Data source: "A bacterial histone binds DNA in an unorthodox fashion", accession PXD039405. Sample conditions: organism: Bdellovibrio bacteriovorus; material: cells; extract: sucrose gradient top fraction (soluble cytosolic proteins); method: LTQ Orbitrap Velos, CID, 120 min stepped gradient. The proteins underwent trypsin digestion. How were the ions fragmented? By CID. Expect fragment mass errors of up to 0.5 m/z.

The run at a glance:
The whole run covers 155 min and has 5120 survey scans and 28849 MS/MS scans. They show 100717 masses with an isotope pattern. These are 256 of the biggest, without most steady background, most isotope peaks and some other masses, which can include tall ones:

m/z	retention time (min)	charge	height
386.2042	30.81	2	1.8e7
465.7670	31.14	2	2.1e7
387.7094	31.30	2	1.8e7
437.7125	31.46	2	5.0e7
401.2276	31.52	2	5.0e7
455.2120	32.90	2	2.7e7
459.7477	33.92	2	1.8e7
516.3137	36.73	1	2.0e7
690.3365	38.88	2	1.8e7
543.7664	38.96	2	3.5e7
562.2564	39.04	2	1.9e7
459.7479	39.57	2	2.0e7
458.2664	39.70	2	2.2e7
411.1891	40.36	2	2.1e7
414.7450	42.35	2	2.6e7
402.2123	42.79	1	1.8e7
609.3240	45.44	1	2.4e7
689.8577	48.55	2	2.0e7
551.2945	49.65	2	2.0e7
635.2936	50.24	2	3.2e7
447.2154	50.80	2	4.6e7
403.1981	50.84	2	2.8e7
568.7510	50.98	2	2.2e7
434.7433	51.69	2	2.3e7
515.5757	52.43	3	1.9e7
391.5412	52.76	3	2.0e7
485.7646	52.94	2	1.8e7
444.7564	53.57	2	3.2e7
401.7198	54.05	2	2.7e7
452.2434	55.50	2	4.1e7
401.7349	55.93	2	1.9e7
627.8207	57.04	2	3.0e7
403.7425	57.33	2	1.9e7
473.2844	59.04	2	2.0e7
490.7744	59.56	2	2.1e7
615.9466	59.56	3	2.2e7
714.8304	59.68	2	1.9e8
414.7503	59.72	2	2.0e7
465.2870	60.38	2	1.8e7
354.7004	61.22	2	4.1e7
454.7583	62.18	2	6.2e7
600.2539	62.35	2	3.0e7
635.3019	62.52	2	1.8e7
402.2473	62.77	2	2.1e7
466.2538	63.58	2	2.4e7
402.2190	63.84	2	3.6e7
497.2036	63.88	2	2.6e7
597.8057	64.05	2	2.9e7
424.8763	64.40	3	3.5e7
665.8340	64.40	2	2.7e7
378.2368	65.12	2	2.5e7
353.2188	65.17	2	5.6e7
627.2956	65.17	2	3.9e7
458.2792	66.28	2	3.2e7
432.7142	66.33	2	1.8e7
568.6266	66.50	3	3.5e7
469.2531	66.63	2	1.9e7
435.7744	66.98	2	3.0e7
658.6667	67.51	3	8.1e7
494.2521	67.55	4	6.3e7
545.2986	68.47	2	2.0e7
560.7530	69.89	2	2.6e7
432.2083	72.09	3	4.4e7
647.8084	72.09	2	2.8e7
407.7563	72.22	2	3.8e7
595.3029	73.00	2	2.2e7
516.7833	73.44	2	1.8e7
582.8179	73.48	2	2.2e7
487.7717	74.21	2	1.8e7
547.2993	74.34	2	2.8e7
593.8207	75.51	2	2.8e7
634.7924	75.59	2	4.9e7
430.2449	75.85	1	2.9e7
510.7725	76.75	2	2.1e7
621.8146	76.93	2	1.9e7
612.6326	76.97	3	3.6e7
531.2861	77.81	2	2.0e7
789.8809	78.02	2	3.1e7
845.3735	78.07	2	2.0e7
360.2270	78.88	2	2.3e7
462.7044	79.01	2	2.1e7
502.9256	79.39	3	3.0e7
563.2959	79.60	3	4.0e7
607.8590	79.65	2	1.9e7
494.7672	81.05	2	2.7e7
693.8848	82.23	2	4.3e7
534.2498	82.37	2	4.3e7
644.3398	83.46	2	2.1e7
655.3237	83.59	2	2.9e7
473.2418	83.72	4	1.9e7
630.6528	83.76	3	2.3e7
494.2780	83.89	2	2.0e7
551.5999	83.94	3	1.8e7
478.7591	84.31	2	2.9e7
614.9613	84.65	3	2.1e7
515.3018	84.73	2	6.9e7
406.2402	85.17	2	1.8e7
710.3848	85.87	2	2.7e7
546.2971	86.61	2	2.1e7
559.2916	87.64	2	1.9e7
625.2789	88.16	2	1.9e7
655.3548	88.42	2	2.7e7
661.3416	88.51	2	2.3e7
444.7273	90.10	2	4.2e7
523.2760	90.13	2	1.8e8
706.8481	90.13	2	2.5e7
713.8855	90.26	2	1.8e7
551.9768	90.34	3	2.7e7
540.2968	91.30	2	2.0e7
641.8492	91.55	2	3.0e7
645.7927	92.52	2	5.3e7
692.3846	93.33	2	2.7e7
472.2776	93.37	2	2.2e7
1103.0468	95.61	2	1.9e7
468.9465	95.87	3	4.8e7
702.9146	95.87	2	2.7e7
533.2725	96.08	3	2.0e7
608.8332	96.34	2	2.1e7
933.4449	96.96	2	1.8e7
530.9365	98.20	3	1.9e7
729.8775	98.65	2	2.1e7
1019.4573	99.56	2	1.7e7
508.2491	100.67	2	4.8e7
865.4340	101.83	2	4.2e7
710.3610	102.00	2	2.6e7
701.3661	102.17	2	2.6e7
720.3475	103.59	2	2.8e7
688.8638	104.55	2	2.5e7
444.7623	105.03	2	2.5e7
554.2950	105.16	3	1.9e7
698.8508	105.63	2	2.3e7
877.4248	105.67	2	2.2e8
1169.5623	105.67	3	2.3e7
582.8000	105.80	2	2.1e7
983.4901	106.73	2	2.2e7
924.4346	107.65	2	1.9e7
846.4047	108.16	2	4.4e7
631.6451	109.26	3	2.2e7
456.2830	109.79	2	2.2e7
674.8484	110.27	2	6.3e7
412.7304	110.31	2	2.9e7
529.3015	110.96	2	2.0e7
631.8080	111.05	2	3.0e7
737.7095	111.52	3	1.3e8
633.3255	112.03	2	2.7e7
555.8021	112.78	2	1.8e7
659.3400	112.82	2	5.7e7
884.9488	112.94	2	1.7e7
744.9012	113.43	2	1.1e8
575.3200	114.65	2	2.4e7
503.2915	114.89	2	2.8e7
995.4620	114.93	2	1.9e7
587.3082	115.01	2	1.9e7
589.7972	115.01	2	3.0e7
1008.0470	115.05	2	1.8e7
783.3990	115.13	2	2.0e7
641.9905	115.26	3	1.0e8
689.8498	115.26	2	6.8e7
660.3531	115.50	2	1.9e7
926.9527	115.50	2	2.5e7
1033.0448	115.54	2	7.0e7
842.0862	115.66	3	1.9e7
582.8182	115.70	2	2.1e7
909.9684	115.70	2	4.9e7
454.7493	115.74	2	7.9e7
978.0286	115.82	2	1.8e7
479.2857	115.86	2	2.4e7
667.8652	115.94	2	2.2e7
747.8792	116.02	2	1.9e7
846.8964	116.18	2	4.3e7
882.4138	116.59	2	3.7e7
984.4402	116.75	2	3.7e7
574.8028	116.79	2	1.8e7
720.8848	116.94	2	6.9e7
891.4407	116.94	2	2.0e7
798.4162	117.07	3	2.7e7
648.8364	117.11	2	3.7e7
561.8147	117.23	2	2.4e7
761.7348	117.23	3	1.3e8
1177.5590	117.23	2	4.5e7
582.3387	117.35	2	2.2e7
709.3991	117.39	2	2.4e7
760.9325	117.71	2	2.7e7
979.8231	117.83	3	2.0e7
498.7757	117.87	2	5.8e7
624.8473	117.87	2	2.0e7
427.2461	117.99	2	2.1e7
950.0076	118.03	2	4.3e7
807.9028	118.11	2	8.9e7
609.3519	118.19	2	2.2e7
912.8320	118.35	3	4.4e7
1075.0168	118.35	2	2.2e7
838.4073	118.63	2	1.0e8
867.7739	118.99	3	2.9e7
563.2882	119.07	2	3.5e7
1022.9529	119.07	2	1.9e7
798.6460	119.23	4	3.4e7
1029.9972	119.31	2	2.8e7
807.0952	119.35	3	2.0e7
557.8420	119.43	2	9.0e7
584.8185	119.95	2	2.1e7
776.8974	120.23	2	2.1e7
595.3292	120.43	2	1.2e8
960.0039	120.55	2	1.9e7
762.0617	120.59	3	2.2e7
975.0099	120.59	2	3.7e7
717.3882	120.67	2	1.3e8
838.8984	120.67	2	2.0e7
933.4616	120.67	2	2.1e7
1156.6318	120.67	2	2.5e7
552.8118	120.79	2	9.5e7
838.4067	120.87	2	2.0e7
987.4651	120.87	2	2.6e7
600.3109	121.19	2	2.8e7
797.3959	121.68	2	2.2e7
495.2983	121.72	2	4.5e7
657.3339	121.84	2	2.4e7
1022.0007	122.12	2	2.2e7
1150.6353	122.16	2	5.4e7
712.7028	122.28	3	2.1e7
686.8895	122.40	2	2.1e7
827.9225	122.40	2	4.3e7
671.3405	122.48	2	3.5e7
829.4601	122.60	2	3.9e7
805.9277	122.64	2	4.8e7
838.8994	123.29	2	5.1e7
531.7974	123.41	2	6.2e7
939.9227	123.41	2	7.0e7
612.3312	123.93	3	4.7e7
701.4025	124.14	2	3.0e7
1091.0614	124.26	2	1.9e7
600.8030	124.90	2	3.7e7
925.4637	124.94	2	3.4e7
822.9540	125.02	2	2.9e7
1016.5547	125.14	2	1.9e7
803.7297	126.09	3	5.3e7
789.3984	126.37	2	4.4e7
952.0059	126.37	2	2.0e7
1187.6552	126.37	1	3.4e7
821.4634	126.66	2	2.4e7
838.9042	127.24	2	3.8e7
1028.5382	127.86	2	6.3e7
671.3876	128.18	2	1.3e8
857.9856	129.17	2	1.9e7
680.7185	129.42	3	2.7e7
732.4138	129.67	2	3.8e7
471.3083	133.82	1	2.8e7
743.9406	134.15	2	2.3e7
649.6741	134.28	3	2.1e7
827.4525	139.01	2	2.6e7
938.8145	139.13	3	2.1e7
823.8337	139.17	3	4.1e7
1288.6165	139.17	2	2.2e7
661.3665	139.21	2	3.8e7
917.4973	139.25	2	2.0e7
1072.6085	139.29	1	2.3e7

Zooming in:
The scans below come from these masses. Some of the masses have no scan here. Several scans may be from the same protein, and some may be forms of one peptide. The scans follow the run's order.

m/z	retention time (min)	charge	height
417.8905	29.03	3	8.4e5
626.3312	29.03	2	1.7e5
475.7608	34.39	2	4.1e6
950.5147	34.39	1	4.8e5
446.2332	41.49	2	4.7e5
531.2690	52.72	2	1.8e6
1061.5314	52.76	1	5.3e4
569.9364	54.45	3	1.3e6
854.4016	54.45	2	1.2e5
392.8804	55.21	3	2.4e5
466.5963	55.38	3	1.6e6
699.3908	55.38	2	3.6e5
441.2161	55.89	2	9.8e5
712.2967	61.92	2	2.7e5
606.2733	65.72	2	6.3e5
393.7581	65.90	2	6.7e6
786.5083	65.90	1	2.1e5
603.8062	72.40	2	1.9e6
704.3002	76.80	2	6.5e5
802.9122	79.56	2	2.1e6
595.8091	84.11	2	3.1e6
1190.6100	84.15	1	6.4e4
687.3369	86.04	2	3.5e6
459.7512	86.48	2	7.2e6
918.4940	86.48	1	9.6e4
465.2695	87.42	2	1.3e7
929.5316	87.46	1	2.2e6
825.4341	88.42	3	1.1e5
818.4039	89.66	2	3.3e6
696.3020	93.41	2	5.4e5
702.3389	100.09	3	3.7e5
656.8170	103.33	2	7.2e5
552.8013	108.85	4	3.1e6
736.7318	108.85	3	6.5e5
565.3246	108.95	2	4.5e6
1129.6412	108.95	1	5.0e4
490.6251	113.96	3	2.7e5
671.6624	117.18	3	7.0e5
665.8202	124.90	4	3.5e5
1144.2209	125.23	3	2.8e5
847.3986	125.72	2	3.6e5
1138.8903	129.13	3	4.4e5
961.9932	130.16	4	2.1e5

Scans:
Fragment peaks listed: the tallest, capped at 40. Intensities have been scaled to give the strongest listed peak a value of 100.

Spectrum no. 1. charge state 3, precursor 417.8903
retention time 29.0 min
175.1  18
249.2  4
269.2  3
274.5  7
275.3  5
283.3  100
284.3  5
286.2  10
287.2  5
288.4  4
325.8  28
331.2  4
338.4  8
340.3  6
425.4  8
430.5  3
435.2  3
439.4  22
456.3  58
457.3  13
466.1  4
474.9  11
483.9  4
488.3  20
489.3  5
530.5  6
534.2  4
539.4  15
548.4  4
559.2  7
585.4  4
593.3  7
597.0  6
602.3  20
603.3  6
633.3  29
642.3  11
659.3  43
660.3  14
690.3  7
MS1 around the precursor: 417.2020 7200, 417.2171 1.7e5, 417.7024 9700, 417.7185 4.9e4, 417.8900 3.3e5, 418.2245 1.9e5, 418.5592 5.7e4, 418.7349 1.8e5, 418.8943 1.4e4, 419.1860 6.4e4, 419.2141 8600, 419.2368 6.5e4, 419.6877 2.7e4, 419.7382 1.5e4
Interpretation: REIGHGNLAER (99%)
Protein: Polyribonucleotide nucleotidyltransferase (pnp, Q6MMS2)
Fragment assignments: b4 = 456.3, y6 = 659.3, b6-NH3 = 633.3, b6++ = 325.8, b8++ = 439.4, y5 = 602.3, y4 = 488.3, y1 = 175.1, b10++ or y10-H2O++ = 539.4, y6 13C = 660.3, b4 13C = 457.3, y6-NH3 = 642.3, b9++ or y9-H2O++ = 474.9, b2 = 286.2, b5 = 593.3, y5 13C = 603.3, y4 13C = 489.3, y10++ = 548.4, y9++ = 483.9, b2-NH3 = 269.2

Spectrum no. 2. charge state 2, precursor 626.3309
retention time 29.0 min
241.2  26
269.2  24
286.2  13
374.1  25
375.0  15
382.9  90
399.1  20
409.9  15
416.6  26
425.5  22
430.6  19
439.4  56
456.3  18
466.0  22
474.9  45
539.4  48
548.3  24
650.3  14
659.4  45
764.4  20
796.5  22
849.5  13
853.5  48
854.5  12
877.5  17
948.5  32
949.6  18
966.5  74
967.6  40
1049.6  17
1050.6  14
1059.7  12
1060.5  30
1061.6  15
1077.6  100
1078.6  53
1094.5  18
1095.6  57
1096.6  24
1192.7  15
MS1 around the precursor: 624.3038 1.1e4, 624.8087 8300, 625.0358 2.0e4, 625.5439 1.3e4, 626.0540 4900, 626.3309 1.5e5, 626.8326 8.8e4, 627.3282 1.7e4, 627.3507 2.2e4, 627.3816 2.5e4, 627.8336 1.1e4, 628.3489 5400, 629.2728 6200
The same neutral mass as scan 1, at another charge and at about the same time. Recurring here: that scan's b2, b4, y6 and y10++.
Interpretation: REIGHGNLAER (99%)
Protein: Polyribonucleotide nucleotidyltransferase (pnp, Q6MMS2)
Fragment assignments: b10 = 1077.6, b7++ = 382.9, y9 = 966.5, y10 = 1095.6, b8++ or b4-NH3 = 439.4, b10 13C = 1078.6, b10++ or y10-H2O++ = 539.4, y8 = 853.5, y6 = 659.4, b9++ or y9-H2O++ = 474.9, y9 13C = 967.6, b9 = 948.5, b10-NH3 = 1060.5, y10 13C = 1096.6, b2-NH3 = 269.2, y10++ = 548.3, y7 = 796.5, b7 = 764.4, b4 = 456.3, b8 = 877.5, a10 = 1049.6, b10-NH3 13C = 1061.6, b6 = 650.3, a8 = 849.5, b2 = 286.2, y8 13C = 854.5, b10-H2O = 1059.7

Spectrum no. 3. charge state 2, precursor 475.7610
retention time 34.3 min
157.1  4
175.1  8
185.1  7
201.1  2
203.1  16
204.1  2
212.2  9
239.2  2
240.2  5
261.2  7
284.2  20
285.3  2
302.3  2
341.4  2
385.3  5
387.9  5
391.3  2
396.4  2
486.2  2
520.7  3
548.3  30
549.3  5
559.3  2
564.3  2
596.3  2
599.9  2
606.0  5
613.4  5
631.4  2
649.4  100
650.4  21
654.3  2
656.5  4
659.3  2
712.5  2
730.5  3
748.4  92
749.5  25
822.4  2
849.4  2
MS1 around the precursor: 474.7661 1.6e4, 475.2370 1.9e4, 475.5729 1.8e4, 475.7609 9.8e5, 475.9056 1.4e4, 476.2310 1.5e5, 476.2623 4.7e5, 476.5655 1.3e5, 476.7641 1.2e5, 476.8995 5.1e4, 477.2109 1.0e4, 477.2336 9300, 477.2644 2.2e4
Interpretation: TTVTTSVGGK (99%)
Protein: Polyribonucleotide nucleotidyltransferase (pnp, Q6MMS2)
Fragment assignments: y7 = 649.4, y8 = 748.4, y6 = 548.3, y8 13C = 749.5, y7 13C = 650.4, b3-H2O = 284.2, b2 = 203.1, a2 = 175.1, b2-H2O = 185.1, y3 = 261.2, y6 13C = 549.3, b4-H2O = 385.3, y8-H2O = 730.5, y7-H2O = 631.4, b3 = 302.3, y2 = 204.1

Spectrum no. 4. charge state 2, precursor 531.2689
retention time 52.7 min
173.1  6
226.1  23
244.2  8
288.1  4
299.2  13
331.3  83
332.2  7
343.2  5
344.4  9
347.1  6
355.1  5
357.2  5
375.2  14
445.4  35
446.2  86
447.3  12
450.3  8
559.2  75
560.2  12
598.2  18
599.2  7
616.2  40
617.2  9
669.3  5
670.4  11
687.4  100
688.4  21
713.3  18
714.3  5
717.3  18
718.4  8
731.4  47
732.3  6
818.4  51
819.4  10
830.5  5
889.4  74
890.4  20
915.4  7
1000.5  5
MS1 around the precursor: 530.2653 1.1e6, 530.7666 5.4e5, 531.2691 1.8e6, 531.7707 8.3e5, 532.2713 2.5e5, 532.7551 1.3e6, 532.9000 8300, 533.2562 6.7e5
Interpretation: ATAMQIDPSK (99%)
Protein: Probable lipoprotein (lemA, Q6MNN7)
Fragment assignments: y6 = 687.4, y4 = 446.2, y3 = 331.3, y5 = 559.2, y8 = 889.4, y7 = 818.4, b7 = 731.4, b6 = 616.2, y8++ = 445.4, b3-H2O = 226.1, y6 13C = 688.4, y8 13C = 890.4, b6-H2O = 598.2, b7-H2O = 713.3, b4 = 375.2, y5 13C = 560.2, y4 13C = 447.3, y6-NH3 = 670.4, y7 13C = 819.4, b6 13C = 617.2, y6++ = 344.4, b3 = 244.2, b9 = 915.4, a4 = 347.1, b7 13C = 732.3, b2 = 173.1, b4-H2O = 357.2, y6-H2O = 669.3

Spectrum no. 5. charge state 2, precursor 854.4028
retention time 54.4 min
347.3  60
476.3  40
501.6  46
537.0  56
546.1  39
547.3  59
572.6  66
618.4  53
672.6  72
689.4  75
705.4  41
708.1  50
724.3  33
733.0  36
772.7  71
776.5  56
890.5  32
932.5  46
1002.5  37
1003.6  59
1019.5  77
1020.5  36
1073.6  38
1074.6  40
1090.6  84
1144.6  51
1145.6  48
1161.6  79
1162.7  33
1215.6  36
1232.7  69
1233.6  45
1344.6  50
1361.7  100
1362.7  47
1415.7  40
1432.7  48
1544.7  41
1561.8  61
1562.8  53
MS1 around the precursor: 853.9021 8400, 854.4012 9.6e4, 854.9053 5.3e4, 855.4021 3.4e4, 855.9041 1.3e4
Interpretation: QDRYAAANEAAAEAEK (99%)
Protein: Polyribonucleotide nucleotidyltransferase (pnp, Q6MMS2)
Fragment assignments: b13 = 1361.7, b10 = 1090.6, b11 = 1161.6, b9 = 1019.5, y7 = 689.4, b12 = 1232.7, b15 = 1561.8, y3 = 347.3, y10 = 1003.6, y5 = 547.3, b7 = 776.5, y6 = 618.4, b15 13C = 1562.8, b14 = 1432.7, y12 = 1145.6, b13 13C = 1362.7, y9 = 932.5, b12 13C = 1233.6, b6 = 705.4, y4 = 476.3, y11 = 1074.6, b9 13C = 1020.5, y14++ = 733.0, b11 13C = 1162.7, b8 = 890.5

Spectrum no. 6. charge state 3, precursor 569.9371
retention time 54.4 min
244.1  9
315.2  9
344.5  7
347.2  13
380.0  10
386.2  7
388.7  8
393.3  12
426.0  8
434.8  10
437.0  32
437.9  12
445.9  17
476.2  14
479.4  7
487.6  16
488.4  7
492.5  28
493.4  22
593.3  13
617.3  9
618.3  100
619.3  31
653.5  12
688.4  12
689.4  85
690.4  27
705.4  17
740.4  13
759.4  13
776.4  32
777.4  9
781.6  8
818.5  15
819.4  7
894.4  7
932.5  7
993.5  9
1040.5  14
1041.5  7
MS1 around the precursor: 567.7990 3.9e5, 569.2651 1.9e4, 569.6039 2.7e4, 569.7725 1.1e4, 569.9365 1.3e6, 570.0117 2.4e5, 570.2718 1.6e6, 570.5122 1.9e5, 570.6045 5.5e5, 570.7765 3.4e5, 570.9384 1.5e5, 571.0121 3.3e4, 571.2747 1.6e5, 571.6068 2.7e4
Same neutral mass as scan 5, at another charge and at about the same time. Recurring here: scan 5's b6, b7, y3, y4, y6, y7 and y9.
Interpretation: QDRYAAANEAAAEAEK (99%)
Protein: Polyribonucleotide nucleotidyltransferase (pnp, Q6MMS2)
Fragment assignments: y6 = 618.3, y7 = 689.4, b7 = 776.4, y6 13C = 619.3, y7 13C = 690.4, b8++ = 445.9, b6 = 705.4, y8 = 818.5, y4 = 476.2, y3 = 347.2, b7-NH3 = 759.4, b6-NH3 = 688.4, b7 13C = 777.4, b2 = 244.1, b7++ = 388.7, y9 = 932.5, y8 13C = 819.4

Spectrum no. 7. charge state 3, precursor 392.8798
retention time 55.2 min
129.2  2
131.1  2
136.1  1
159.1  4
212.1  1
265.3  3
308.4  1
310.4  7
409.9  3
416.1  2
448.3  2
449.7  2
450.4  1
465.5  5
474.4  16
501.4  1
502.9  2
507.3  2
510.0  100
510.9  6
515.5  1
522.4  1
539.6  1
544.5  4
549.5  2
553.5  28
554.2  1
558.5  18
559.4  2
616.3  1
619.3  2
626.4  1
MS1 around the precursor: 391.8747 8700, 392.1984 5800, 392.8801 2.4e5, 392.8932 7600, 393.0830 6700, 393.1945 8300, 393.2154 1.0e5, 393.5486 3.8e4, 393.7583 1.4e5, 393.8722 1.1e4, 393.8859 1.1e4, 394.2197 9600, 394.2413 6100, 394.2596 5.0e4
Interpretation: ASAEKAPEVKF (99%)
Protein: Probable lipoprotein (lemA, Q6MNN7)
Fragment assignments: y9++ = 510.0, y10++ = 553.5, b6 = 558.5, y8++ = 474.4, y5++ = 310.4, y8-H2O++ = 465.5, b2 = 159.1, y10-H2O++ = 544.5, y7++ = 409.9, b6 13C = 559.4

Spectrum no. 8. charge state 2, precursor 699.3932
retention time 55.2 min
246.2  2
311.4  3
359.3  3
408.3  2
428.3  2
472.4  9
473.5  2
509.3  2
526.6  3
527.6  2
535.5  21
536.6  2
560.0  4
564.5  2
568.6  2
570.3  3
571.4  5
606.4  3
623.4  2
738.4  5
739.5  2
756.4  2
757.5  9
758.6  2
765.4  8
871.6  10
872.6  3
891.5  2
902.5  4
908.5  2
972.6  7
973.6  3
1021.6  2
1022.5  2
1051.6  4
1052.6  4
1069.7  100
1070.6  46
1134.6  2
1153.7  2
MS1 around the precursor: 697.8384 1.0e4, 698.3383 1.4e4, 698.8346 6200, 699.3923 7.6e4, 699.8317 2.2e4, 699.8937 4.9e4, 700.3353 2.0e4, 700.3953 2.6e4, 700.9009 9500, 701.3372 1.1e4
Interpretation: EAKPTNDAVLIAR (99%)
Protein: Polyribonucleotide nucleotidyltransferase (pnp, Q6MMS2)
Fragment assignments: y10 = 1069.7, y10 13C = 1070.6, y10++ = 535.5, y8 = 871.6, y7 = 757.5, y4 = 472.4, y9 = 972.6, b7-H2O = 738.4, y5 = 571.4, y10-NH3 = 1052.6, y10-H2O = 1051.6, y8 13C = 872.6, y3 = 359.3, y9 13C = 973.6, b3-H2O = 311.4, b10-H2O = 1021.6, y2 = 246.2, y7 13C = 758.6, b9-H2O = 908.5, b7 = 756.4, y4 13C = 473.5, b6-H2O = 623.4, b11-H2O = 1134.6, b5-H2O = 509.3, b4-H2O = 408.3

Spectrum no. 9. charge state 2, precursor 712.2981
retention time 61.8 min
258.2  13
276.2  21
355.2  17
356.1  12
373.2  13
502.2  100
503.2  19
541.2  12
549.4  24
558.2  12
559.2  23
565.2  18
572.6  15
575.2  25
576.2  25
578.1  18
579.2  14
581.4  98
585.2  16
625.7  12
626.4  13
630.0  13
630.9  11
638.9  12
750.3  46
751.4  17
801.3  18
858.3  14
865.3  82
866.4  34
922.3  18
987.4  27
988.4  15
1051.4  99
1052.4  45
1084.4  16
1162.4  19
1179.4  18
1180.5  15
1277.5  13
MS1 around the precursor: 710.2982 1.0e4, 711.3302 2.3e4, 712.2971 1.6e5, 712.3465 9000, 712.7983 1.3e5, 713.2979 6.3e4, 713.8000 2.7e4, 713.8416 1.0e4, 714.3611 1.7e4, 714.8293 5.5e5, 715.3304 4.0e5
Interpretation: M(ox)PQWDM(ox)TPEEK (99%)
Protein: Probable lipoprotein (lemA, Q6MNN7)
Fragment assignments: y4 = 502.2, y8 = 1051.4, y9-H2O++ = 581.4, y7 = 865.3, y6 = 750.3, y8 13C = 1052.4, y7 13C = 866.4, b4 = 559.2, y2 = 276.2, y9-NH3 = 1162.4, y4 13C = 503.2, y9 = 1179.4, b7 = 922.3, b3-H2O = 355.2, y6 13C = 751.4, y5-H2O = 585.2, y9 13C = 1180.5, y2-H2O = 258.2, b3 = 373.2, b10 = 1277.5, y10++ = 638.9, b4-H2O = 541.2

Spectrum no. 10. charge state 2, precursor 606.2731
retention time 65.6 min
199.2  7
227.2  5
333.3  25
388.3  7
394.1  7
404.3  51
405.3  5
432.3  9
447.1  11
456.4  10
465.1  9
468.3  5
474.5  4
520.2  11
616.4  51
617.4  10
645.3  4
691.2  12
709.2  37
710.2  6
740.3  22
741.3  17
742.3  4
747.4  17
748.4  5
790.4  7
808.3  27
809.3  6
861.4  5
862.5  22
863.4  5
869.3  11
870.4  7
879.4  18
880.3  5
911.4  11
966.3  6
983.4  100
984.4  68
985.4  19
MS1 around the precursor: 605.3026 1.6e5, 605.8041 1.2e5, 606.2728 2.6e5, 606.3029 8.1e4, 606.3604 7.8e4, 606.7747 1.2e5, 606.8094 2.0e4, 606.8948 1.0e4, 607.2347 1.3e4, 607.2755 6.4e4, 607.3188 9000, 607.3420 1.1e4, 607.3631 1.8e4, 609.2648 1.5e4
Interpretation: SDM(ox)DMIVAGTR (99%)
Protein: Polyribonucleotide nucleotidyltransferase (pnp, Q6MMS2)
Fragment assignments: y4 = 404.3, y6 = 616.4, b6 = 709.2, b7 = 808.3, y3 = 333.3, y8 = 862.5, b8 = 879.4, y7 = 747.4, b6-H2O = 691.2, b4-H2O = 447.1, y6 13C = 617.4, b4 = 465.1, b7-H2O = 790.4, b6 13C = 710.2, b7 13C = 809.3, y7 13C = 748.4, y4 13C = 405.3, b8 13C = 880.3, b8-H2O = 861.4, y8 13C = 863.4

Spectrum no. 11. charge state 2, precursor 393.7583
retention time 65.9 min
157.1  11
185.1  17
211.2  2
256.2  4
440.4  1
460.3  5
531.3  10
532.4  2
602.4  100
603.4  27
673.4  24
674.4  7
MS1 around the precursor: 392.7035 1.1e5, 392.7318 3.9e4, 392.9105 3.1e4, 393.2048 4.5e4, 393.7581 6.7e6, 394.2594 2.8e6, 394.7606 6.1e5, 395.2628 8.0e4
Interpretation: IAAALSIK (99%)
Protein: Polyribonucleotide nucleotidyltransferase (pnp, Q6MMS2)
Fragment assignments: y6 = 602.4, y6 13C = 603.4, y7 = 673.4, b2 = 185.1, a2 = 157.1, y5 = 531.3, y7 13C = 674.4, y4 = 460.3, b3 = 256.2, y5 13C = 532.4, b5 = 440.4

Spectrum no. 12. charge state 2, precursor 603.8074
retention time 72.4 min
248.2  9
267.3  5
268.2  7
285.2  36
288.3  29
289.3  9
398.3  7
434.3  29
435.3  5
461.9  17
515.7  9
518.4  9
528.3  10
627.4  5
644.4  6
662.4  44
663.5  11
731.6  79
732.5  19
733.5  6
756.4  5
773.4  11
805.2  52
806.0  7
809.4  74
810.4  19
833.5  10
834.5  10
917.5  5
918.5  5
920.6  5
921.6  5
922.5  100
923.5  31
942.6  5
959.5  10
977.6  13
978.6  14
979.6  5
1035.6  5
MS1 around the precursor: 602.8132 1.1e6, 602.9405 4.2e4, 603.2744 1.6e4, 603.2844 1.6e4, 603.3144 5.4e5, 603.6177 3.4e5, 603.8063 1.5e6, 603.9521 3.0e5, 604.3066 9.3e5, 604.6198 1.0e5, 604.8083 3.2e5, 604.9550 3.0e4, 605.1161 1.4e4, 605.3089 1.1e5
Interpretation: NGLLM(ox)VEGETK (99%)
Protein: Polyribonucleotide nucleotidyltransferase (pnp, Q6MMS2)
Fragment assignments: y8 = 922.5, y7 = 809.4, y6 = 662.4, b3 = 285.2, y8 13C = 923.5, y4 = 434.3, y7 13C = 810.4, y8++ = 461.9, b7 = 773.4, y6 13C = 663.5, b5-NH3 = 528.3, b9 = 959.5, y9++ = 518.4, y2 = 248.2, b4 = 398.3, b3-NH3 = 268.2, b6-NH3 = 627.4, b3-H2O = 267.3, b7-NH3 = 756.4, y9 = 1035.6, y4 13C = 435.3, b9-NH3 = 942.6

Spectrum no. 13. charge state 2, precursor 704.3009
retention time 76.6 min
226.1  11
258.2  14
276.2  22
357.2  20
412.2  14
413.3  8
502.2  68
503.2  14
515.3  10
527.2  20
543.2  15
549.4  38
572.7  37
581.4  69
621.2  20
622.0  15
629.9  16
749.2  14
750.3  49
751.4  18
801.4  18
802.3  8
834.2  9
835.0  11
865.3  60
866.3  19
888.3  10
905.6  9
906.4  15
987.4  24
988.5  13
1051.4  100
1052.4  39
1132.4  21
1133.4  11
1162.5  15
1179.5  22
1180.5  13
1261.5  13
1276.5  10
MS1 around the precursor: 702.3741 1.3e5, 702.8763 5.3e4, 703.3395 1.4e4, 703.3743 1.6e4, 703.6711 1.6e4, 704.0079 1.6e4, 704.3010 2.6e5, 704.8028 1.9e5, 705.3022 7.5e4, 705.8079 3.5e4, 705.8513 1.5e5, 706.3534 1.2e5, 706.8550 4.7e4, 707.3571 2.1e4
Against scan 9, the neutral mass is about 15.99 Da lighter. Shared peaks include that scan's y2, y4, y6, y7, y8 and y9. Shifted by that mass: that scan's b3 to 357.2, b4 to 543.2, b7 to 906.4, b10 to 1261.5.
Interpretation: MPQWDM(ox)TPEEK (99%)
Protein: Probable lipoprotein (lemA, Q6MNN7)
Fragment assignments: y8 = 1051.4, y9-H2O++ = 581.4, y4 = 502.2, y7 = 865.3, y6 = 750.3, y8 13C = 1052.4, y2 = 276.2, y9 = 1179.5, b9 = 1132.4, b3 = 357.2, y7 13C = 866.3, y6 13C = 751.4, y10-H2O++ = 629.9, b4 = 543.2, y9-NH3 = 1162.5, b7 = 906.4, y4 13C = 503.2, y2-H2O = 258.2, b10 = 1261.5, y9 13C = 1180.5, b9 13C = 1133.4, b7-H2O = 888.3, y10 = 1276.5, a4 = 515.3

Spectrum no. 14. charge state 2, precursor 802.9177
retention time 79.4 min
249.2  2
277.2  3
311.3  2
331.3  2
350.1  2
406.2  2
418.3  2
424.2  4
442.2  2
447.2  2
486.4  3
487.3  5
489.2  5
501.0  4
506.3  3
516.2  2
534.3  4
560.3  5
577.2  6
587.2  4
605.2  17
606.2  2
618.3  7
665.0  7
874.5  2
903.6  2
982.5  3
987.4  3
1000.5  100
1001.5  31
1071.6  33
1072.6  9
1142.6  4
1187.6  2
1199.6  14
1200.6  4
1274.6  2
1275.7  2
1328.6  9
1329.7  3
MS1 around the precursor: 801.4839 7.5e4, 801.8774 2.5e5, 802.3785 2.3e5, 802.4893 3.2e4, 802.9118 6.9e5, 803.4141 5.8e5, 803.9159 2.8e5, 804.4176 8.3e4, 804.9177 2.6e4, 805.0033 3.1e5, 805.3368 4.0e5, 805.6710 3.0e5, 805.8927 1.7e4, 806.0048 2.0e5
Interpretation: LYEGAAPTAIEASPSK (99%)
Protein: Lipoprotein (Bd1913, Q6MLU2)
Fragment assignments: y10 = 1000.5, y11 = 1071.6, y10 13C = 1001.5, b6 = 605.2, y13 = 1199.6, y11 13C = 1072.6, y14 = 1328.6, y6 = 618.3, y14++ = 665.0, a6 = 577.2, y5 = 489.2, b6-H2O = 587.2, y13 13C = 1200.6, y12 = 1142.6, b5 = 534.3, y10++ = 501.0, b10 = 987.4, y10-H2O = 982.5, a5 = 506.3, b2 = 277.2, y14 13C = 1329.7, y3 = 331.3, b12 = 1187.6, b13 = 1274.6, y4 = 418.3, y9 = 903.6, b9 = 874.5, b6 13C = 606.2, b5-H2O = 516.2, a2 = 249.2, b13 13C = 1275.7, b3 = 406.2

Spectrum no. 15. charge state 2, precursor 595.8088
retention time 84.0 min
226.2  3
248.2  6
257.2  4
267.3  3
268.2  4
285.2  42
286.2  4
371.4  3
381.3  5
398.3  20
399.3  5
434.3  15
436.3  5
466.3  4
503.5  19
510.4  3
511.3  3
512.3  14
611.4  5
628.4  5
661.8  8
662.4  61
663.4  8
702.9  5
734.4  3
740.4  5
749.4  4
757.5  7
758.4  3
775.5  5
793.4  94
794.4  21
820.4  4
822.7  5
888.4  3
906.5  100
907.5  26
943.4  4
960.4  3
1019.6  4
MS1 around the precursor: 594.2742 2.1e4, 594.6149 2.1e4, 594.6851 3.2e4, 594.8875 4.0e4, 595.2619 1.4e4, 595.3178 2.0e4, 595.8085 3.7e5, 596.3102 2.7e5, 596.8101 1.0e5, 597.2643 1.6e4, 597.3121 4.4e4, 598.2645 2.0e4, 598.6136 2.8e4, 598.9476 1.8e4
Compared with scan 12, this peptide measures about 16.00 Da lighter. Shared peaks include scan 12's b3, b4, y2, y4 and y6. Moved by the same mass: scan 12's b7 to 757.5, b9 to 943.4, y7 to 793.4, y8 to 906.5, y9 to 1019.6.
Interpretation: NGLLMVEGETK (99%)
Protein: Polyribonucleotide nucleotidyltransferase (pnp, Q6MMS2)
Fragment assignments: y8 = 906.5, y7 = 793.4, y6 = 662.4, b3 = 285.2, y8 13C = 907.5, y7 13C = 794.4, b4 = 398.3, y4 = 434.3, b5-NH3 = 512.3, y6 13C = 663.4, b7 = 757.5, y2 = 248.2, b6-NH3 = 611.4, b4-NH3 = 381.3, b7-NH3 = 740.4, b4 13C = 399.3, b6 = 628.4, y7-H2O = 775.5, y9 = 1019.6, a3 = 257.2, b9 = 943.4, b3-NH3 = 268.2, b5-H2O = 511.3, y9++ = 510.4, b3-H2O = 267.3, b7 13C = 758.4

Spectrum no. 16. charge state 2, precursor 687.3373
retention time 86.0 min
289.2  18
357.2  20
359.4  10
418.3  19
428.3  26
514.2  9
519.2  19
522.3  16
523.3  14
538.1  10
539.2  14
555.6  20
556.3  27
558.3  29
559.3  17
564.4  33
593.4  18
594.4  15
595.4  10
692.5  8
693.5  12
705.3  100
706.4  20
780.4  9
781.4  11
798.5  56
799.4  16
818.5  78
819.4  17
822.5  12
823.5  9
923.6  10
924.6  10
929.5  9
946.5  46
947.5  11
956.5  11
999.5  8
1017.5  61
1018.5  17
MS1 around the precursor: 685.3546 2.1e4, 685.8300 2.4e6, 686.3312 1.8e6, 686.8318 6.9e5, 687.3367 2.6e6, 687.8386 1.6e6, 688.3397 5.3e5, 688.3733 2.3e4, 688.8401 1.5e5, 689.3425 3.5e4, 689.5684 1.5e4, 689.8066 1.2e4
Interpretation: DLQAQLEGTENR (99%)
Protein: Probable lipoprotein (lemA, Q6MNN7)
Fragment assignments: y6 = 705.3, y7 = 818.5, y9 = 1017.5, b7 = 798.5, y8 = 946.5, y10-H2O++ = 564.4, y5-H2O = 558.3, b5 = 556.3, b4 = 428.3, y6 13C = 706.4, b3 = 357.2, y3 = 418.3, y4 = 519.2, y2 = 289.2, y9 13C = 1018.5, y7 13C = 819.4, b7 13C = 799.4, b5-NH3 = 539.2, b9 = 956.5, b7-NH3 = 781.4, y8 13C = 947.5, b7-H2O = 780.4, y9-H2O = 999.5

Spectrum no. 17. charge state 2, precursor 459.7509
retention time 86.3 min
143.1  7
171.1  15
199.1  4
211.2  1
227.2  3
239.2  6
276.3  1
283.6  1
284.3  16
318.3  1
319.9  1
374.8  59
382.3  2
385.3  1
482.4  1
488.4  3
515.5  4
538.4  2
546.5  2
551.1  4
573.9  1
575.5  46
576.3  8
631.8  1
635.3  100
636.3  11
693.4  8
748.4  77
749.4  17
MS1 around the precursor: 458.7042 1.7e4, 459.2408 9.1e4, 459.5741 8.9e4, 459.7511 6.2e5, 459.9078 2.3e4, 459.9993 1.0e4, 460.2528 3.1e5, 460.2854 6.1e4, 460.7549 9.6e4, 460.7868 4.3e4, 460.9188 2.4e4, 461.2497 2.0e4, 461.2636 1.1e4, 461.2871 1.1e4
Interpretation: AVLPDFEK (99%)
Protein: Polyribonucleotide nucleotidyltransferase (pnp, Q6MMS2)
Fragment assignments: y5 = 635.3, y6 = 748.4, y6++ = 374.8, y6 13C = 749.4, b3 = 284.3, b2 = 171.1, y5 13C = 636.3, a2 = 143.1, y4 = 538.4

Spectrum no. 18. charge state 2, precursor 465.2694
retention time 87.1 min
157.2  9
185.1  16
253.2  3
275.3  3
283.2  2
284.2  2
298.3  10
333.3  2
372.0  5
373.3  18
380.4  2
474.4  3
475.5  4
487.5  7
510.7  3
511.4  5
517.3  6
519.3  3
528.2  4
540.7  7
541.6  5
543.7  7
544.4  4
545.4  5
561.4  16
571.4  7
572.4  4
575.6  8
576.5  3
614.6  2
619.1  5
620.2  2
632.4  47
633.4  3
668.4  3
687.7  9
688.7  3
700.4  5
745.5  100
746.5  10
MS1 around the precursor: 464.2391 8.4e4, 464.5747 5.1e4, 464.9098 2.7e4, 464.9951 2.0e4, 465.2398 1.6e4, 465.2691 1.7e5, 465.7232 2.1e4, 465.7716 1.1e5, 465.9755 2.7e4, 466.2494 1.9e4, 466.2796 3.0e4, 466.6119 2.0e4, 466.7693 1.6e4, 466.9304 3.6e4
Interpretation: ALLADIADK (99%)
Protein: Polyribonucleotide nucleotidyltransferase (pnp, Q6MMS2)
Fragment assignments: y7 = 745.5, y6 = 632.4, y7++ = 373.3, b2 = 185.1, y5 = 561.4, b3 = 298.3, y7 13C = 746.5, a2 = 157.2, y5-NH3 = 544.4, b7 = 668.4, y6 13C = 633.4, y3 = 333.3

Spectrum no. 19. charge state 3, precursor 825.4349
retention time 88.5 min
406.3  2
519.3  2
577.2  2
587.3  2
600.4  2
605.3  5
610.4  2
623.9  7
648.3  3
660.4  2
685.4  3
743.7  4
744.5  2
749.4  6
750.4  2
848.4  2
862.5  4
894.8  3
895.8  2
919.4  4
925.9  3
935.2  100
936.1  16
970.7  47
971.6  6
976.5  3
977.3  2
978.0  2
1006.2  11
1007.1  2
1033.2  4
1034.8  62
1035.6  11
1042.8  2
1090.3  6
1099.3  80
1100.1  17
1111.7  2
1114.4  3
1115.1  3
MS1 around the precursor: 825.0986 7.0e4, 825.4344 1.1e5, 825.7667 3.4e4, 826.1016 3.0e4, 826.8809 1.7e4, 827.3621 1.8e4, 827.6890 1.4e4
Interpretation: LYEGAAPTAIEASPSK(cm)SAPVISEK (35%)
Protein: Lipoprotein (Bd1913, Q6MLU2), if the peptide is right
Fragment assignments: y18++ = 935.2, y22++ = 1099.3, y21++ = 1034.8, y19++ = 970.7, y20++ = 1006.2, b6 = 605.3, b6-H2O = 587.3, b3 = 406.3

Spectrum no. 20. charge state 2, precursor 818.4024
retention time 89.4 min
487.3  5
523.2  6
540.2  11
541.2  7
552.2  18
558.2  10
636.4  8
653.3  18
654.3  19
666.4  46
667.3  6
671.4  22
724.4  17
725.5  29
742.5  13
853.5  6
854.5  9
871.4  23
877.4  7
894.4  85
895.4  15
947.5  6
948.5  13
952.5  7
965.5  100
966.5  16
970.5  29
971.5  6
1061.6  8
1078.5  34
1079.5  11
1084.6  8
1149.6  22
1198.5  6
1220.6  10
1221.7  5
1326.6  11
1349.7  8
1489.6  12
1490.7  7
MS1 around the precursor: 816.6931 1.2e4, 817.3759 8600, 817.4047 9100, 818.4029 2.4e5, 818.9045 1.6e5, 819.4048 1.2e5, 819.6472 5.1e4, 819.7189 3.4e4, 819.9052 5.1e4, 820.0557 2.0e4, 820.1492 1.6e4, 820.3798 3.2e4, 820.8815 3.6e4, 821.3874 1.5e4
Interpretation: NATEAALAEVNNQYK (99%)
Protein: Probable lipoprotein (lemA, Q6MNN7)
Fragment assignments: y8 = 965.5, y7 = 894.4, y5 = 666.4, y9 = 1078.5, b10 = 970.5, b9 = 871.4, y10 = 1149.6, b7 = 671.4, b7-NH3 = 654.3, y4 = 552.2, b7-H2O = 653.3, b8-H2O = 724.4, y8 13C = 966.5, y7 13C = 895.4, y8-NH3 = 948.5, b14 = 1489.6, b13 = 1326.6, b6-H2O = 540.2, y9 13C = 1079.5, b6 = 558.2, y11 = 1220.6, b9-NH3 = 854.5, b11 = 1084.6, y12 = 1349.7, y9-NH3 = 1061.6, y7-NH3 = 877.4, b10-H2O = 952.5, b14 13C = 1490.7, b12 = 1198.5, b10 13C = 971.5, y8-H2O = 947.5, y5 13C = 667.3, b9-H2O = 853.5, y11 13C = 1221.7, b5 = 487.3

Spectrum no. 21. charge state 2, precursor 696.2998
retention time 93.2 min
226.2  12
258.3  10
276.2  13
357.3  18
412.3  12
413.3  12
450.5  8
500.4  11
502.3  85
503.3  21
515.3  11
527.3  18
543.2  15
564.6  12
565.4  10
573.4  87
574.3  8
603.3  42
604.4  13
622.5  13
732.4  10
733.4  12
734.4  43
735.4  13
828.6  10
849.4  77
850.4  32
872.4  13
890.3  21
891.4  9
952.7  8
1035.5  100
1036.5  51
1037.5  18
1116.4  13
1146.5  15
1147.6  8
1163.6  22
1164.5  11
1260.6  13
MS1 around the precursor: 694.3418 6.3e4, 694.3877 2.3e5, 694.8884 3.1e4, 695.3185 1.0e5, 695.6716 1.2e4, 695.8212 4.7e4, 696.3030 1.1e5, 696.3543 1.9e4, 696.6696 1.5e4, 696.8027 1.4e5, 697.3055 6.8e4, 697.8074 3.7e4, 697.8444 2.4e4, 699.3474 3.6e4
Relative to scan 13, this peptide measures about 16.00 Da lighter. The peaks in common include scan 13's b3, b4, y2 and y4. Moved by the same mass: scan 13's b7 to 890.3, b9 to 1116.4, y6 to 734.4, y7 to 849.4, y8 to 1035.5.
Interpretation: MPQWDMTPEEK (99%)
Protein: Probable lipoprotein (lemA, Q6MNN7)
Fragment assignments: y8 = 1035.5, y9-H2O++ = 573.4, y4 = 502.3, y7 = 849.4, y8 13C = 1036.5, y6 = 734.4, y5 = 603.3, y7 13C = 850.4, y9 = 1163.6, b7 = 890.3, y4 13C = 503.3, b3 = 357.3, y9-NH3 = 1146.5, b4 = 543.2, y10 = 1260.6, y6 13C = 735.4, y2 = 276.2, b9 = 1116.4, b7-H2O = 872.4, y5 13C = 604.4, y9 13C = 1164.5, a4 = 515.3, y2-H2O = 258.3, b7 13C = 891.4, y9-NH3 13C = 1147.6

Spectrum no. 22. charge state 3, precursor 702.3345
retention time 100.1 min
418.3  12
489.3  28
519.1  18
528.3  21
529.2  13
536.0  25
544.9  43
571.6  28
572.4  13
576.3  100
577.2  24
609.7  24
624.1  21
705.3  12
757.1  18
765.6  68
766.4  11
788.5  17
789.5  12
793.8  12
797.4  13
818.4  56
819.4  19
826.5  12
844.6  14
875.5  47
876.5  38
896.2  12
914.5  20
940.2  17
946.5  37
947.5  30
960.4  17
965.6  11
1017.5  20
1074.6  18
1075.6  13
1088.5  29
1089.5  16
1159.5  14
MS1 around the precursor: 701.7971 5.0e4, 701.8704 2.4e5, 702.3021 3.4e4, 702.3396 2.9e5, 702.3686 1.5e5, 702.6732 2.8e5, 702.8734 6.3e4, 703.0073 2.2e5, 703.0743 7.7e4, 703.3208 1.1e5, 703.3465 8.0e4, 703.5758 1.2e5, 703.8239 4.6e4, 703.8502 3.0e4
Relative to scan 16, this peptide measures about 731.32 Da heavier. Recurring here: that scan's y3, y4, y6, y7 and y8. Shifted by that mass: scan 16's b3 to 1088.5 (b9 here), b4 to 1159.5 (b10 here).
Interpretation: ADQNFRDLQAQLEGTENR (90%)
Protein: Probable lipoprotein (lemA, Q6MNN7)
Fragment assignments: y5 or b5 = 576.3, y13++ or b13++ = 765.6, y7 = 818.4, b9++ = 544.9, y8 = 946.5, b9 = 1088.5, y9 or y17++ = 1017.5, y4 = 519.1, b8 or y16++ = 960.4, b9 13C = 1089.5, b10 = 1159.5, b15++ = 844.6, y3 = 418.3, y15++ = 896.2, b14++ = 793.8, y6 = 705.3

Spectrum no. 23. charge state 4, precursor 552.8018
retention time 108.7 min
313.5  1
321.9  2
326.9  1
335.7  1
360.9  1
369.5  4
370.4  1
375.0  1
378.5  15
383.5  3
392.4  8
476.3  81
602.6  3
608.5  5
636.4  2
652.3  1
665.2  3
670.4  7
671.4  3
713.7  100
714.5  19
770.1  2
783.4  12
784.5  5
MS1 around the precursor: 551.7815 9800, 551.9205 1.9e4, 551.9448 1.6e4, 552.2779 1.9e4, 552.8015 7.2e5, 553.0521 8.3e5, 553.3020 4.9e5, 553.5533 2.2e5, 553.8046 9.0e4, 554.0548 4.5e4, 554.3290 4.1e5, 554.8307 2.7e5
Interpretation: FGHQSLIPLLNAQDELREK (30%); alternatively FGHQSIIPLLNAQDELREK (30%)
The I/L forms fit the peaks equally well.
Protein: Polyribonucleotide nucleotidyltransferase (pnp, Q6MMS2), if the peptide is right
Fragment assignments under the best match: y12++ = 713.7, y12+++ = 476.3, b7 = 783.4, b7++ = 392.4, b6 = 670.4, b7 13C = 784.5, y10++ = 608.5, y11++ = 665.2, b6 13C = 671.4

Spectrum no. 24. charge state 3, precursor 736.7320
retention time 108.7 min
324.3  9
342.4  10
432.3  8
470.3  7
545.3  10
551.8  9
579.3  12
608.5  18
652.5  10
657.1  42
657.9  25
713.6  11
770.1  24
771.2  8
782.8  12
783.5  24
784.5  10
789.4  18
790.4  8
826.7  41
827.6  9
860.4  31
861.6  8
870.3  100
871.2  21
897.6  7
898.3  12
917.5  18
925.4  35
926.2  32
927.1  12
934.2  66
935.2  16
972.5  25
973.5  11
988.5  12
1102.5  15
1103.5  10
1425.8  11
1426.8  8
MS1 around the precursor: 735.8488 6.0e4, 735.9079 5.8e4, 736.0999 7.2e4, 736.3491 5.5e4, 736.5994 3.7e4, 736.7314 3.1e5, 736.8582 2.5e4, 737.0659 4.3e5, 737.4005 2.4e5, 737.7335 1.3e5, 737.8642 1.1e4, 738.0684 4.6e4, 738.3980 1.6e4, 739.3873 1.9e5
Interpretation: FGHQSLIPLLNAQDELREK (50%); alternatively FGHQSIIPLLNAQDELREK (50%)
The I/L forms fit the peaks equally well.
Protein: Polyribonucleotide nucleotidyltransferase (pnp, Q6MMS2)
Fragment assignments under the best match: y15++ = 870.3, y16++ = 934.2, y14++ = 826.7, y13++ = 770.1, b7 = 783.5, y6 = 789.4, y10++ = 608.5, y7 = 917.5, y9 = 1102.5, y8 = 988.5, y12 = 1425.8, y12++ = 713.6, b7 13C = 784.5, y4 = 545.3, y9 13C = 1103.5, b3-H2O = 324.3, y9++ = 551.8, y6 13C = 790.4, y12 13C = 1426.8, y3 = 432.3, b4 = 470.3

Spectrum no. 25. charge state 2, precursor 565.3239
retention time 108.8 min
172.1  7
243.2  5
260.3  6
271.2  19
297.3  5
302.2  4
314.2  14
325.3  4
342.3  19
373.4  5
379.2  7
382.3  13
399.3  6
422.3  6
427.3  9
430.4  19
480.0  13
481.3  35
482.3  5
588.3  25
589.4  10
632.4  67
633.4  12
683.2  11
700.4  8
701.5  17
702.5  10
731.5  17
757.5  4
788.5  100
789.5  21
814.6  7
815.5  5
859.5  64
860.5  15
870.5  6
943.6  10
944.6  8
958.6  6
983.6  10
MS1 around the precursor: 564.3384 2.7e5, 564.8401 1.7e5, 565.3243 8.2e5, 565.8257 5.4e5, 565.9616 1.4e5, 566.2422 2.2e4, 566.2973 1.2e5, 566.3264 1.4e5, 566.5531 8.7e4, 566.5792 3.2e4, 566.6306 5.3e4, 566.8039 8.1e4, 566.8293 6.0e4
Interpretation: GNVAGVAMGLIK (99%)
Protein: Polyribonucleotide nucleotidyltransferase (pnp, Q6MMS2)
Fragment assignments: y8 = 788.5, y6 = 632.4, y9 = 859.5, b6-NH3 = 481.3, y8 13C = 789.5, b3 = 271.2, b4 = 342.3, y4 = 430.4, y7 = 731.5, y9 13C = 860.5, a4 = 314.2, b5-NH3 = 382.3, y10++ = 480.0, y6 13C = 633.4, b11 = 983.6, b8 = 700.4, b2 = 172.1, b10 = 870.5, b5 = 399.3, y2 = 260.3, y10 = 958.6, b6-NH3 13C = 482.3, y3 = 373.4, b4-NH3 = 325.3, b9 = 757.5

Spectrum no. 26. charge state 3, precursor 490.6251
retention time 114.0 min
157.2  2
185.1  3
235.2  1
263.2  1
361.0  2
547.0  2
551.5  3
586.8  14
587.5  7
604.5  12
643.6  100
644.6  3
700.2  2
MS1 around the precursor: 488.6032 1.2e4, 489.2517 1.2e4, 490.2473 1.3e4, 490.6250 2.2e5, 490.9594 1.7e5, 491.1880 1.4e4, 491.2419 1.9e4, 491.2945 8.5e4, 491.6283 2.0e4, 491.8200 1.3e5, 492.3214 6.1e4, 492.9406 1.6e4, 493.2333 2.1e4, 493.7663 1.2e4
Interpretation: ALLADIADK(cam)ELLK (25%)
Protein: Polyribonucleotide nucleotidyltransferase (pnp, Q6MMS2), if the peptide is right
Fragment assignments: y11++ = 643.6, y10++ = 586.8, y9++ = 551.5, b2 = 185.1, a2 = 157.2

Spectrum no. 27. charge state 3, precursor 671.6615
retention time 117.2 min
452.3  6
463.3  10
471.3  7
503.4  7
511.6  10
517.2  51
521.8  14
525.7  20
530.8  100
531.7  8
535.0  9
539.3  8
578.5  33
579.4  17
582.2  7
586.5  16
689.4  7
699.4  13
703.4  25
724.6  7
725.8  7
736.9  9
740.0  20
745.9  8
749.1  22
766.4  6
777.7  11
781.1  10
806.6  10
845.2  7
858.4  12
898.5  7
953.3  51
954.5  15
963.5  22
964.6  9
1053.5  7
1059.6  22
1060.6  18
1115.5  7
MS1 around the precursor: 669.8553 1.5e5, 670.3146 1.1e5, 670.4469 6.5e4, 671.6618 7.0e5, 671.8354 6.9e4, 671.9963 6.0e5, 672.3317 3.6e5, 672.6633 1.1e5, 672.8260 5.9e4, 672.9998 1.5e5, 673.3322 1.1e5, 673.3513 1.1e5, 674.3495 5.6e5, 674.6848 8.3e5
Interpretation: FMLHYNFPPYSVGEVGR (90%)
Protein: Polyribonucleotide nucleotidyltransferase (pnp, Q6MMS2)
Fragment assignments: y10++ = 530.8, y5 = 517.2, b7 = 953.3, y7 = 703.4, b12++ = 749.1, y9 = 963.5, b12-H2O++ = 740.0, b8++ = 525.7, b7 13C = 954.5, y10-H2O++ = 521.8, b11++ = 699.4, b13++ = 777.7, y9 13C = 964.6

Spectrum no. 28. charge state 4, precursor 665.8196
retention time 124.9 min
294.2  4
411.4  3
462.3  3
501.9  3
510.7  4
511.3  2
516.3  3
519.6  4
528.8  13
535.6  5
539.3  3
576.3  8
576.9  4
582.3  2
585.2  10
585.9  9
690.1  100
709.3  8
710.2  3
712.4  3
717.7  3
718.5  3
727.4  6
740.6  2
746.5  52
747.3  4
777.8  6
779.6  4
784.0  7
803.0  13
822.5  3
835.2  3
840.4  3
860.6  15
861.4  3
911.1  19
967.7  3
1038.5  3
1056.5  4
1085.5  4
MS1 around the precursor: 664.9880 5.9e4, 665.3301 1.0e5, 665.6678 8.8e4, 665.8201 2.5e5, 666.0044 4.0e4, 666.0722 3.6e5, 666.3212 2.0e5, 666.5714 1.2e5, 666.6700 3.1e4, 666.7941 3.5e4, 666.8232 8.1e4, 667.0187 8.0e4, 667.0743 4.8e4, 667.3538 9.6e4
Interpretation: EGDRVAVLTDILGDEDHLGDMDFK (90%)
Protein: Polyribonucleotide nucleotidyltransferase (pnp, Q6MMS2)
Fragment assignments: y12++ = 690.1, y13++ = 746.5, y16++ = 911.1, y15++ = 860.6, y14++ = 803.0, b10++ = 528.8, b11++ = 585.2, b7-H2O = 709.3, b7 = 727.4, y2 = 294.2, b10 = 1056.5, b8-H2O = 822.5, b8 = 840.4, b10-H2O = 1038.5, y6 = 712.4, y17++ = 967.7, b7-H2O 13C = 710.2

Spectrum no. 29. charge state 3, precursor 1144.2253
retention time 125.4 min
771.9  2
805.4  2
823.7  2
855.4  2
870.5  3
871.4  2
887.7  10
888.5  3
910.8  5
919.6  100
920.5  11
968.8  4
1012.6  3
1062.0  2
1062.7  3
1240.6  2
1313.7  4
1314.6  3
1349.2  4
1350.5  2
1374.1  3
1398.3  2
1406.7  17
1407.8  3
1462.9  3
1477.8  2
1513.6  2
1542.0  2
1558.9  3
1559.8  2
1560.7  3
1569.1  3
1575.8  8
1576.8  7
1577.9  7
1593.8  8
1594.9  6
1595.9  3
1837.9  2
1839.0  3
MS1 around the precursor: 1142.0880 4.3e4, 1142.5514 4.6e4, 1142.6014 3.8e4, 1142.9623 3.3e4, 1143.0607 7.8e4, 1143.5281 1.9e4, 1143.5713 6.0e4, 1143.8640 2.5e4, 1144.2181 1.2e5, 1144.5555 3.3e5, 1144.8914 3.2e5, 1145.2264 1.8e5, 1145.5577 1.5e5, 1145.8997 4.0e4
Interpretation: YIETINAFNNQVSVPPTSWTNAIM(ox)YHFEK (90%)
Protein: Probable lipoprotein (lemA, Q6MNN7)
Fragment assignments: y15++ = 919.6, b14-H2O = 1575.8, b14 = 1593.8, b14 13C = 1594.9, y23++ = 1349.2, y22++ = 1313.7, y6 = 870.5, y25++ = 1462.9, y17++ = 1012.6, y6 13C = 871.4, y15 = 1837.9, y26++ = 1513.6

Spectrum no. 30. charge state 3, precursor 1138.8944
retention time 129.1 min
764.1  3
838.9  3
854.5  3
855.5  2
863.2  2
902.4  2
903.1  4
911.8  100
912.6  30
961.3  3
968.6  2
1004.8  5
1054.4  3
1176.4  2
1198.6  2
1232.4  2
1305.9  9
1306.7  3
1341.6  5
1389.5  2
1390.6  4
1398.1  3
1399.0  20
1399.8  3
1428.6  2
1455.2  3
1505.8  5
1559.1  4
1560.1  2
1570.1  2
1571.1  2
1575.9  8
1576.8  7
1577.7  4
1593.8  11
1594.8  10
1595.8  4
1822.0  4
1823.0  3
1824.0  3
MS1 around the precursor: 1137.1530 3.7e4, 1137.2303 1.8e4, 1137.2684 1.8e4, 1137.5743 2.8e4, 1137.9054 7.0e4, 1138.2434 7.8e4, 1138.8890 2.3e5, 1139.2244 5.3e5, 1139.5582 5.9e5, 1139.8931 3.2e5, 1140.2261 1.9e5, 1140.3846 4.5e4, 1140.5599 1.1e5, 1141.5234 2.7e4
Relative to scan 29, this peptide measures about 15.99 Da lighter. Shared peaks include scan 29's b14. Moved by the same mass, divided by the ion's charge: that scan's y15 to 1822.0, y15++ to 911.8, y17++ to 1004.8, y22++ to 1305.9.
Interpretation: YIETINAFNNQVSVPPTSWTNAIMYHFEK (90%)
Protein: Probable lipoprotein (lemA, Q6MNN7)
Fragment assignments: y15++ = 911.8, b14 = 1593.8, b14 13C = 1594.8, y22++ = 1305.9, b14-H2O = 1575.9, y17++ = 1004.8, y15 = 1822.0, b12-NH3 = 1390.6, y15 13C = 1823.0, y24++ = 1398.1, y16++ = 961.3, y18++ = 1054.4, y12++ = 764.1, y21++ = 1232.4

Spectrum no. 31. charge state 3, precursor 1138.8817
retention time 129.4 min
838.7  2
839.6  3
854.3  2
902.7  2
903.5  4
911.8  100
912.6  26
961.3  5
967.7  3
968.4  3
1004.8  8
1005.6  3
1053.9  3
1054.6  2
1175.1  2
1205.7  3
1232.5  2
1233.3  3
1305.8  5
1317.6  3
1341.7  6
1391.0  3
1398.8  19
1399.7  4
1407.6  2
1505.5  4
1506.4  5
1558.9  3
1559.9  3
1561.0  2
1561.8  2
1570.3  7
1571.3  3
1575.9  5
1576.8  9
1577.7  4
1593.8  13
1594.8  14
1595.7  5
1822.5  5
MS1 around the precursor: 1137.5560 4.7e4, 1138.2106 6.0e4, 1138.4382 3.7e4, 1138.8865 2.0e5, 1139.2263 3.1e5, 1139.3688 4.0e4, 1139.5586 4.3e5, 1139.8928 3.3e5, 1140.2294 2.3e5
Same precursor as scan 30 and at about the same time. Shared peaks include scan 30's b14, y15++, y16++, y17++ and y22++.
Interpretation: YIETINAFNNQVSVPPTSWTNAIMYHFEK (90%)
Protein: Probable lipoprotein (lemA, Q6MNN7)
Fragment assignments: y15++ = 911.8, b14 13C = 1594.8, b14 = 1593.8, b14-NH3 = 1576.8, y17++ = 1004.8, y16++ = 961.3, y22++ = 1305.8, y26++ = 1505.5, b14-NH3 13C = 1577.7, y20++ = 1175.1, b12 = 1407.6, y6 = 854.3

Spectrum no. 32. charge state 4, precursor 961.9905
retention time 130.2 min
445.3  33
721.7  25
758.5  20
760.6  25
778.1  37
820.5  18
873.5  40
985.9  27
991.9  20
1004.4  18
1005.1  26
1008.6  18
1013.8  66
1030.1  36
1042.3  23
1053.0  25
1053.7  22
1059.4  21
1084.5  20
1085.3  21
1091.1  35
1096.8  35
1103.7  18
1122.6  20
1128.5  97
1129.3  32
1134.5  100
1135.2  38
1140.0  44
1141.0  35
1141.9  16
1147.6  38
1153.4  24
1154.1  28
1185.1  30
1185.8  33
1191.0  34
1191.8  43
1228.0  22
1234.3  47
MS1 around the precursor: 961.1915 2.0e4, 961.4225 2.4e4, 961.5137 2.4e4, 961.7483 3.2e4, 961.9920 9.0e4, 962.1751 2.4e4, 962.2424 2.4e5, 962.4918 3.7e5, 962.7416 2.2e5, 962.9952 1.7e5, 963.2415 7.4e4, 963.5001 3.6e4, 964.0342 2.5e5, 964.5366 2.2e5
Interpretation: AHGSGLFTRGETQVLGTVTLGTADDEQMVDSLLGLQK (90%)
Protein: Polyribonucleotide nucleotidyltransferase (pnp, Q6MMS2)
Fragment assignments: b33+++ = 1134.5, b23++ = 1128.5, b20++ = 1013.8, y8 = 873.5, b15++ = 778.1, b30+++ = 1030.1, b32+++ = 1096.8, b35+++ = 1191.0, y4 = 445.3, b24++ = 1185.8, b14++ = 721.7, b34+++ = 1153.4, b21++ = 1042.3, y30+++ = 1059.4, y7 = 758.5, b29+++ = 991.9, y10 = 1103.7, b20-H2O++ = 1004.4, y19-H2O++ = 1008.6

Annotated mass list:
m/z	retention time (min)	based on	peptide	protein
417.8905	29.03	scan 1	REIGHGNLAER	pnp
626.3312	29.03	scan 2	REIGHGNLAER	pnp
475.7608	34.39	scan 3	TTVTTSVGGK	pnp
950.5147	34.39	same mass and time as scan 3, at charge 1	TTVTTSVGGK	pnp
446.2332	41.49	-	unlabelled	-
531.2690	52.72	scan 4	ATAMQIDPSK	lemA
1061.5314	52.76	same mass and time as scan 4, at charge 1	ATAMQIDPSK	lemA
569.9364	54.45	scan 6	QDRYAAANEAAAEAEK	pnp
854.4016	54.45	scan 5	QDRYAAANEAAAEAEK	pnp
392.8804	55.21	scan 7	ASAEKAPEVKF	lemA
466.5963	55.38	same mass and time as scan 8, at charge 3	EAKPTNDAVLIAR	pnp
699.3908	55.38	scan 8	EAKPTNDAVLIAR	pnp
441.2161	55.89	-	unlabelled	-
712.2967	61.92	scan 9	M(ox)PQWDM(ox)TPEEK	lemA
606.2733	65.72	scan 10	SDM(ox)DMIVAGTR	pnp
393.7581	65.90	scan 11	IAAALSIK	pnp
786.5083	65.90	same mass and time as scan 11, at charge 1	IAAALSIK	pnp
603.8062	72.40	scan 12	NGLLM(ox)VEGETK	pnp
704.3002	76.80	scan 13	MPQWDM(ox)TPEEK	lemA
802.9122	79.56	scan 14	LYEGAAPTAIEASPSK	Lipoprotein (Q6MLU2)
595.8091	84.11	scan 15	NGLLMVEGETK	pnp
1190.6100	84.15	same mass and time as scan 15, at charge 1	NGLLMVEGETK	pnp
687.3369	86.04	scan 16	DLQAQLEGTENR	lemA
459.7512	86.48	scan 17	AVLPDFEK	pnp
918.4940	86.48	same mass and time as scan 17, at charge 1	AVLPDFEK	pnp
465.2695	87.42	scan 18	ALLADIADK	pnp
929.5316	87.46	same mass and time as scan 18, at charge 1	ALLADIADK	pnp
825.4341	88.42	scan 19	LYEGAAPTAIEASPSK(cm)SAPVISEK (only a guess)	Lipoprotein (Q6MLU2), if the peptide is right
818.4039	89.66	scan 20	NATEAALAEVNNQYK	lemA
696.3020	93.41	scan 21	MPQWDMTPEEK	lemA
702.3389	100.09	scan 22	ADQNFRDLQAQLEGTENR	lemA
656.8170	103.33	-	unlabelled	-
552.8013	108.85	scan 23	FGHQSLIPLLNAQDELREK (only a guess)	pnp, if the peptide is right
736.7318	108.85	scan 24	FGHQSLIPLLNAQDELREK (I or L uncertain)	pnp
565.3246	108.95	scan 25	GNVAGVAMGLIK	pnp
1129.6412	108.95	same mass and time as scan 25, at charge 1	GNVAGVAMGLIK	pnp
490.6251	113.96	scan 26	ALLADIADK(cam)ELLK (only a guess)	pnp, if the peptide is right
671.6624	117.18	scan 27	FMLHYNFPPYSVGEVGR	pnp
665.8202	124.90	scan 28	EGDRVAVLTDILGDEDHLGDMDFK	pnp
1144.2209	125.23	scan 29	YIETINAFNNQVSVPPTSWTNAIM(ox)YHFEK	lemA
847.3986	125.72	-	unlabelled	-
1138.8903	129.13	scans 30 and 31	YIETINAFNNQVSVPPTSWTNAIMYHFEK	lemA
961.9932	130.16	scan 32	AHGSGLFTRGETQVLGTVTLGTADDEQMVDSLLGLQK	pnp

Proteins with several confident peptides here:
- Scans 1, 2, 3, 5, 6, 8, 10, 11, 12, 15, 17, 18, 24, 25, 27, 28 and 32: 14 peptides of Polyribonucleotide nucleotidyltransferase (pnp, Q6MMS2). These scans cover residues 3-12, 78-90, 170-191, 204-222, 252-259, 262-286, 340-376, 379-395, 402-412, 416-423 and 462-497 of its 697 residues. Scans 23 and 26 may belong here too.
- Scans 4, 7, 9, 13, 16, 20, 21, 22, 29, 30 and 31: 7 peptides of Probable lipoprotein (lemA, Q6MNN7). These scans cover residues 29-43, 77-86, 121-138 and 146-196 of its 196 residues.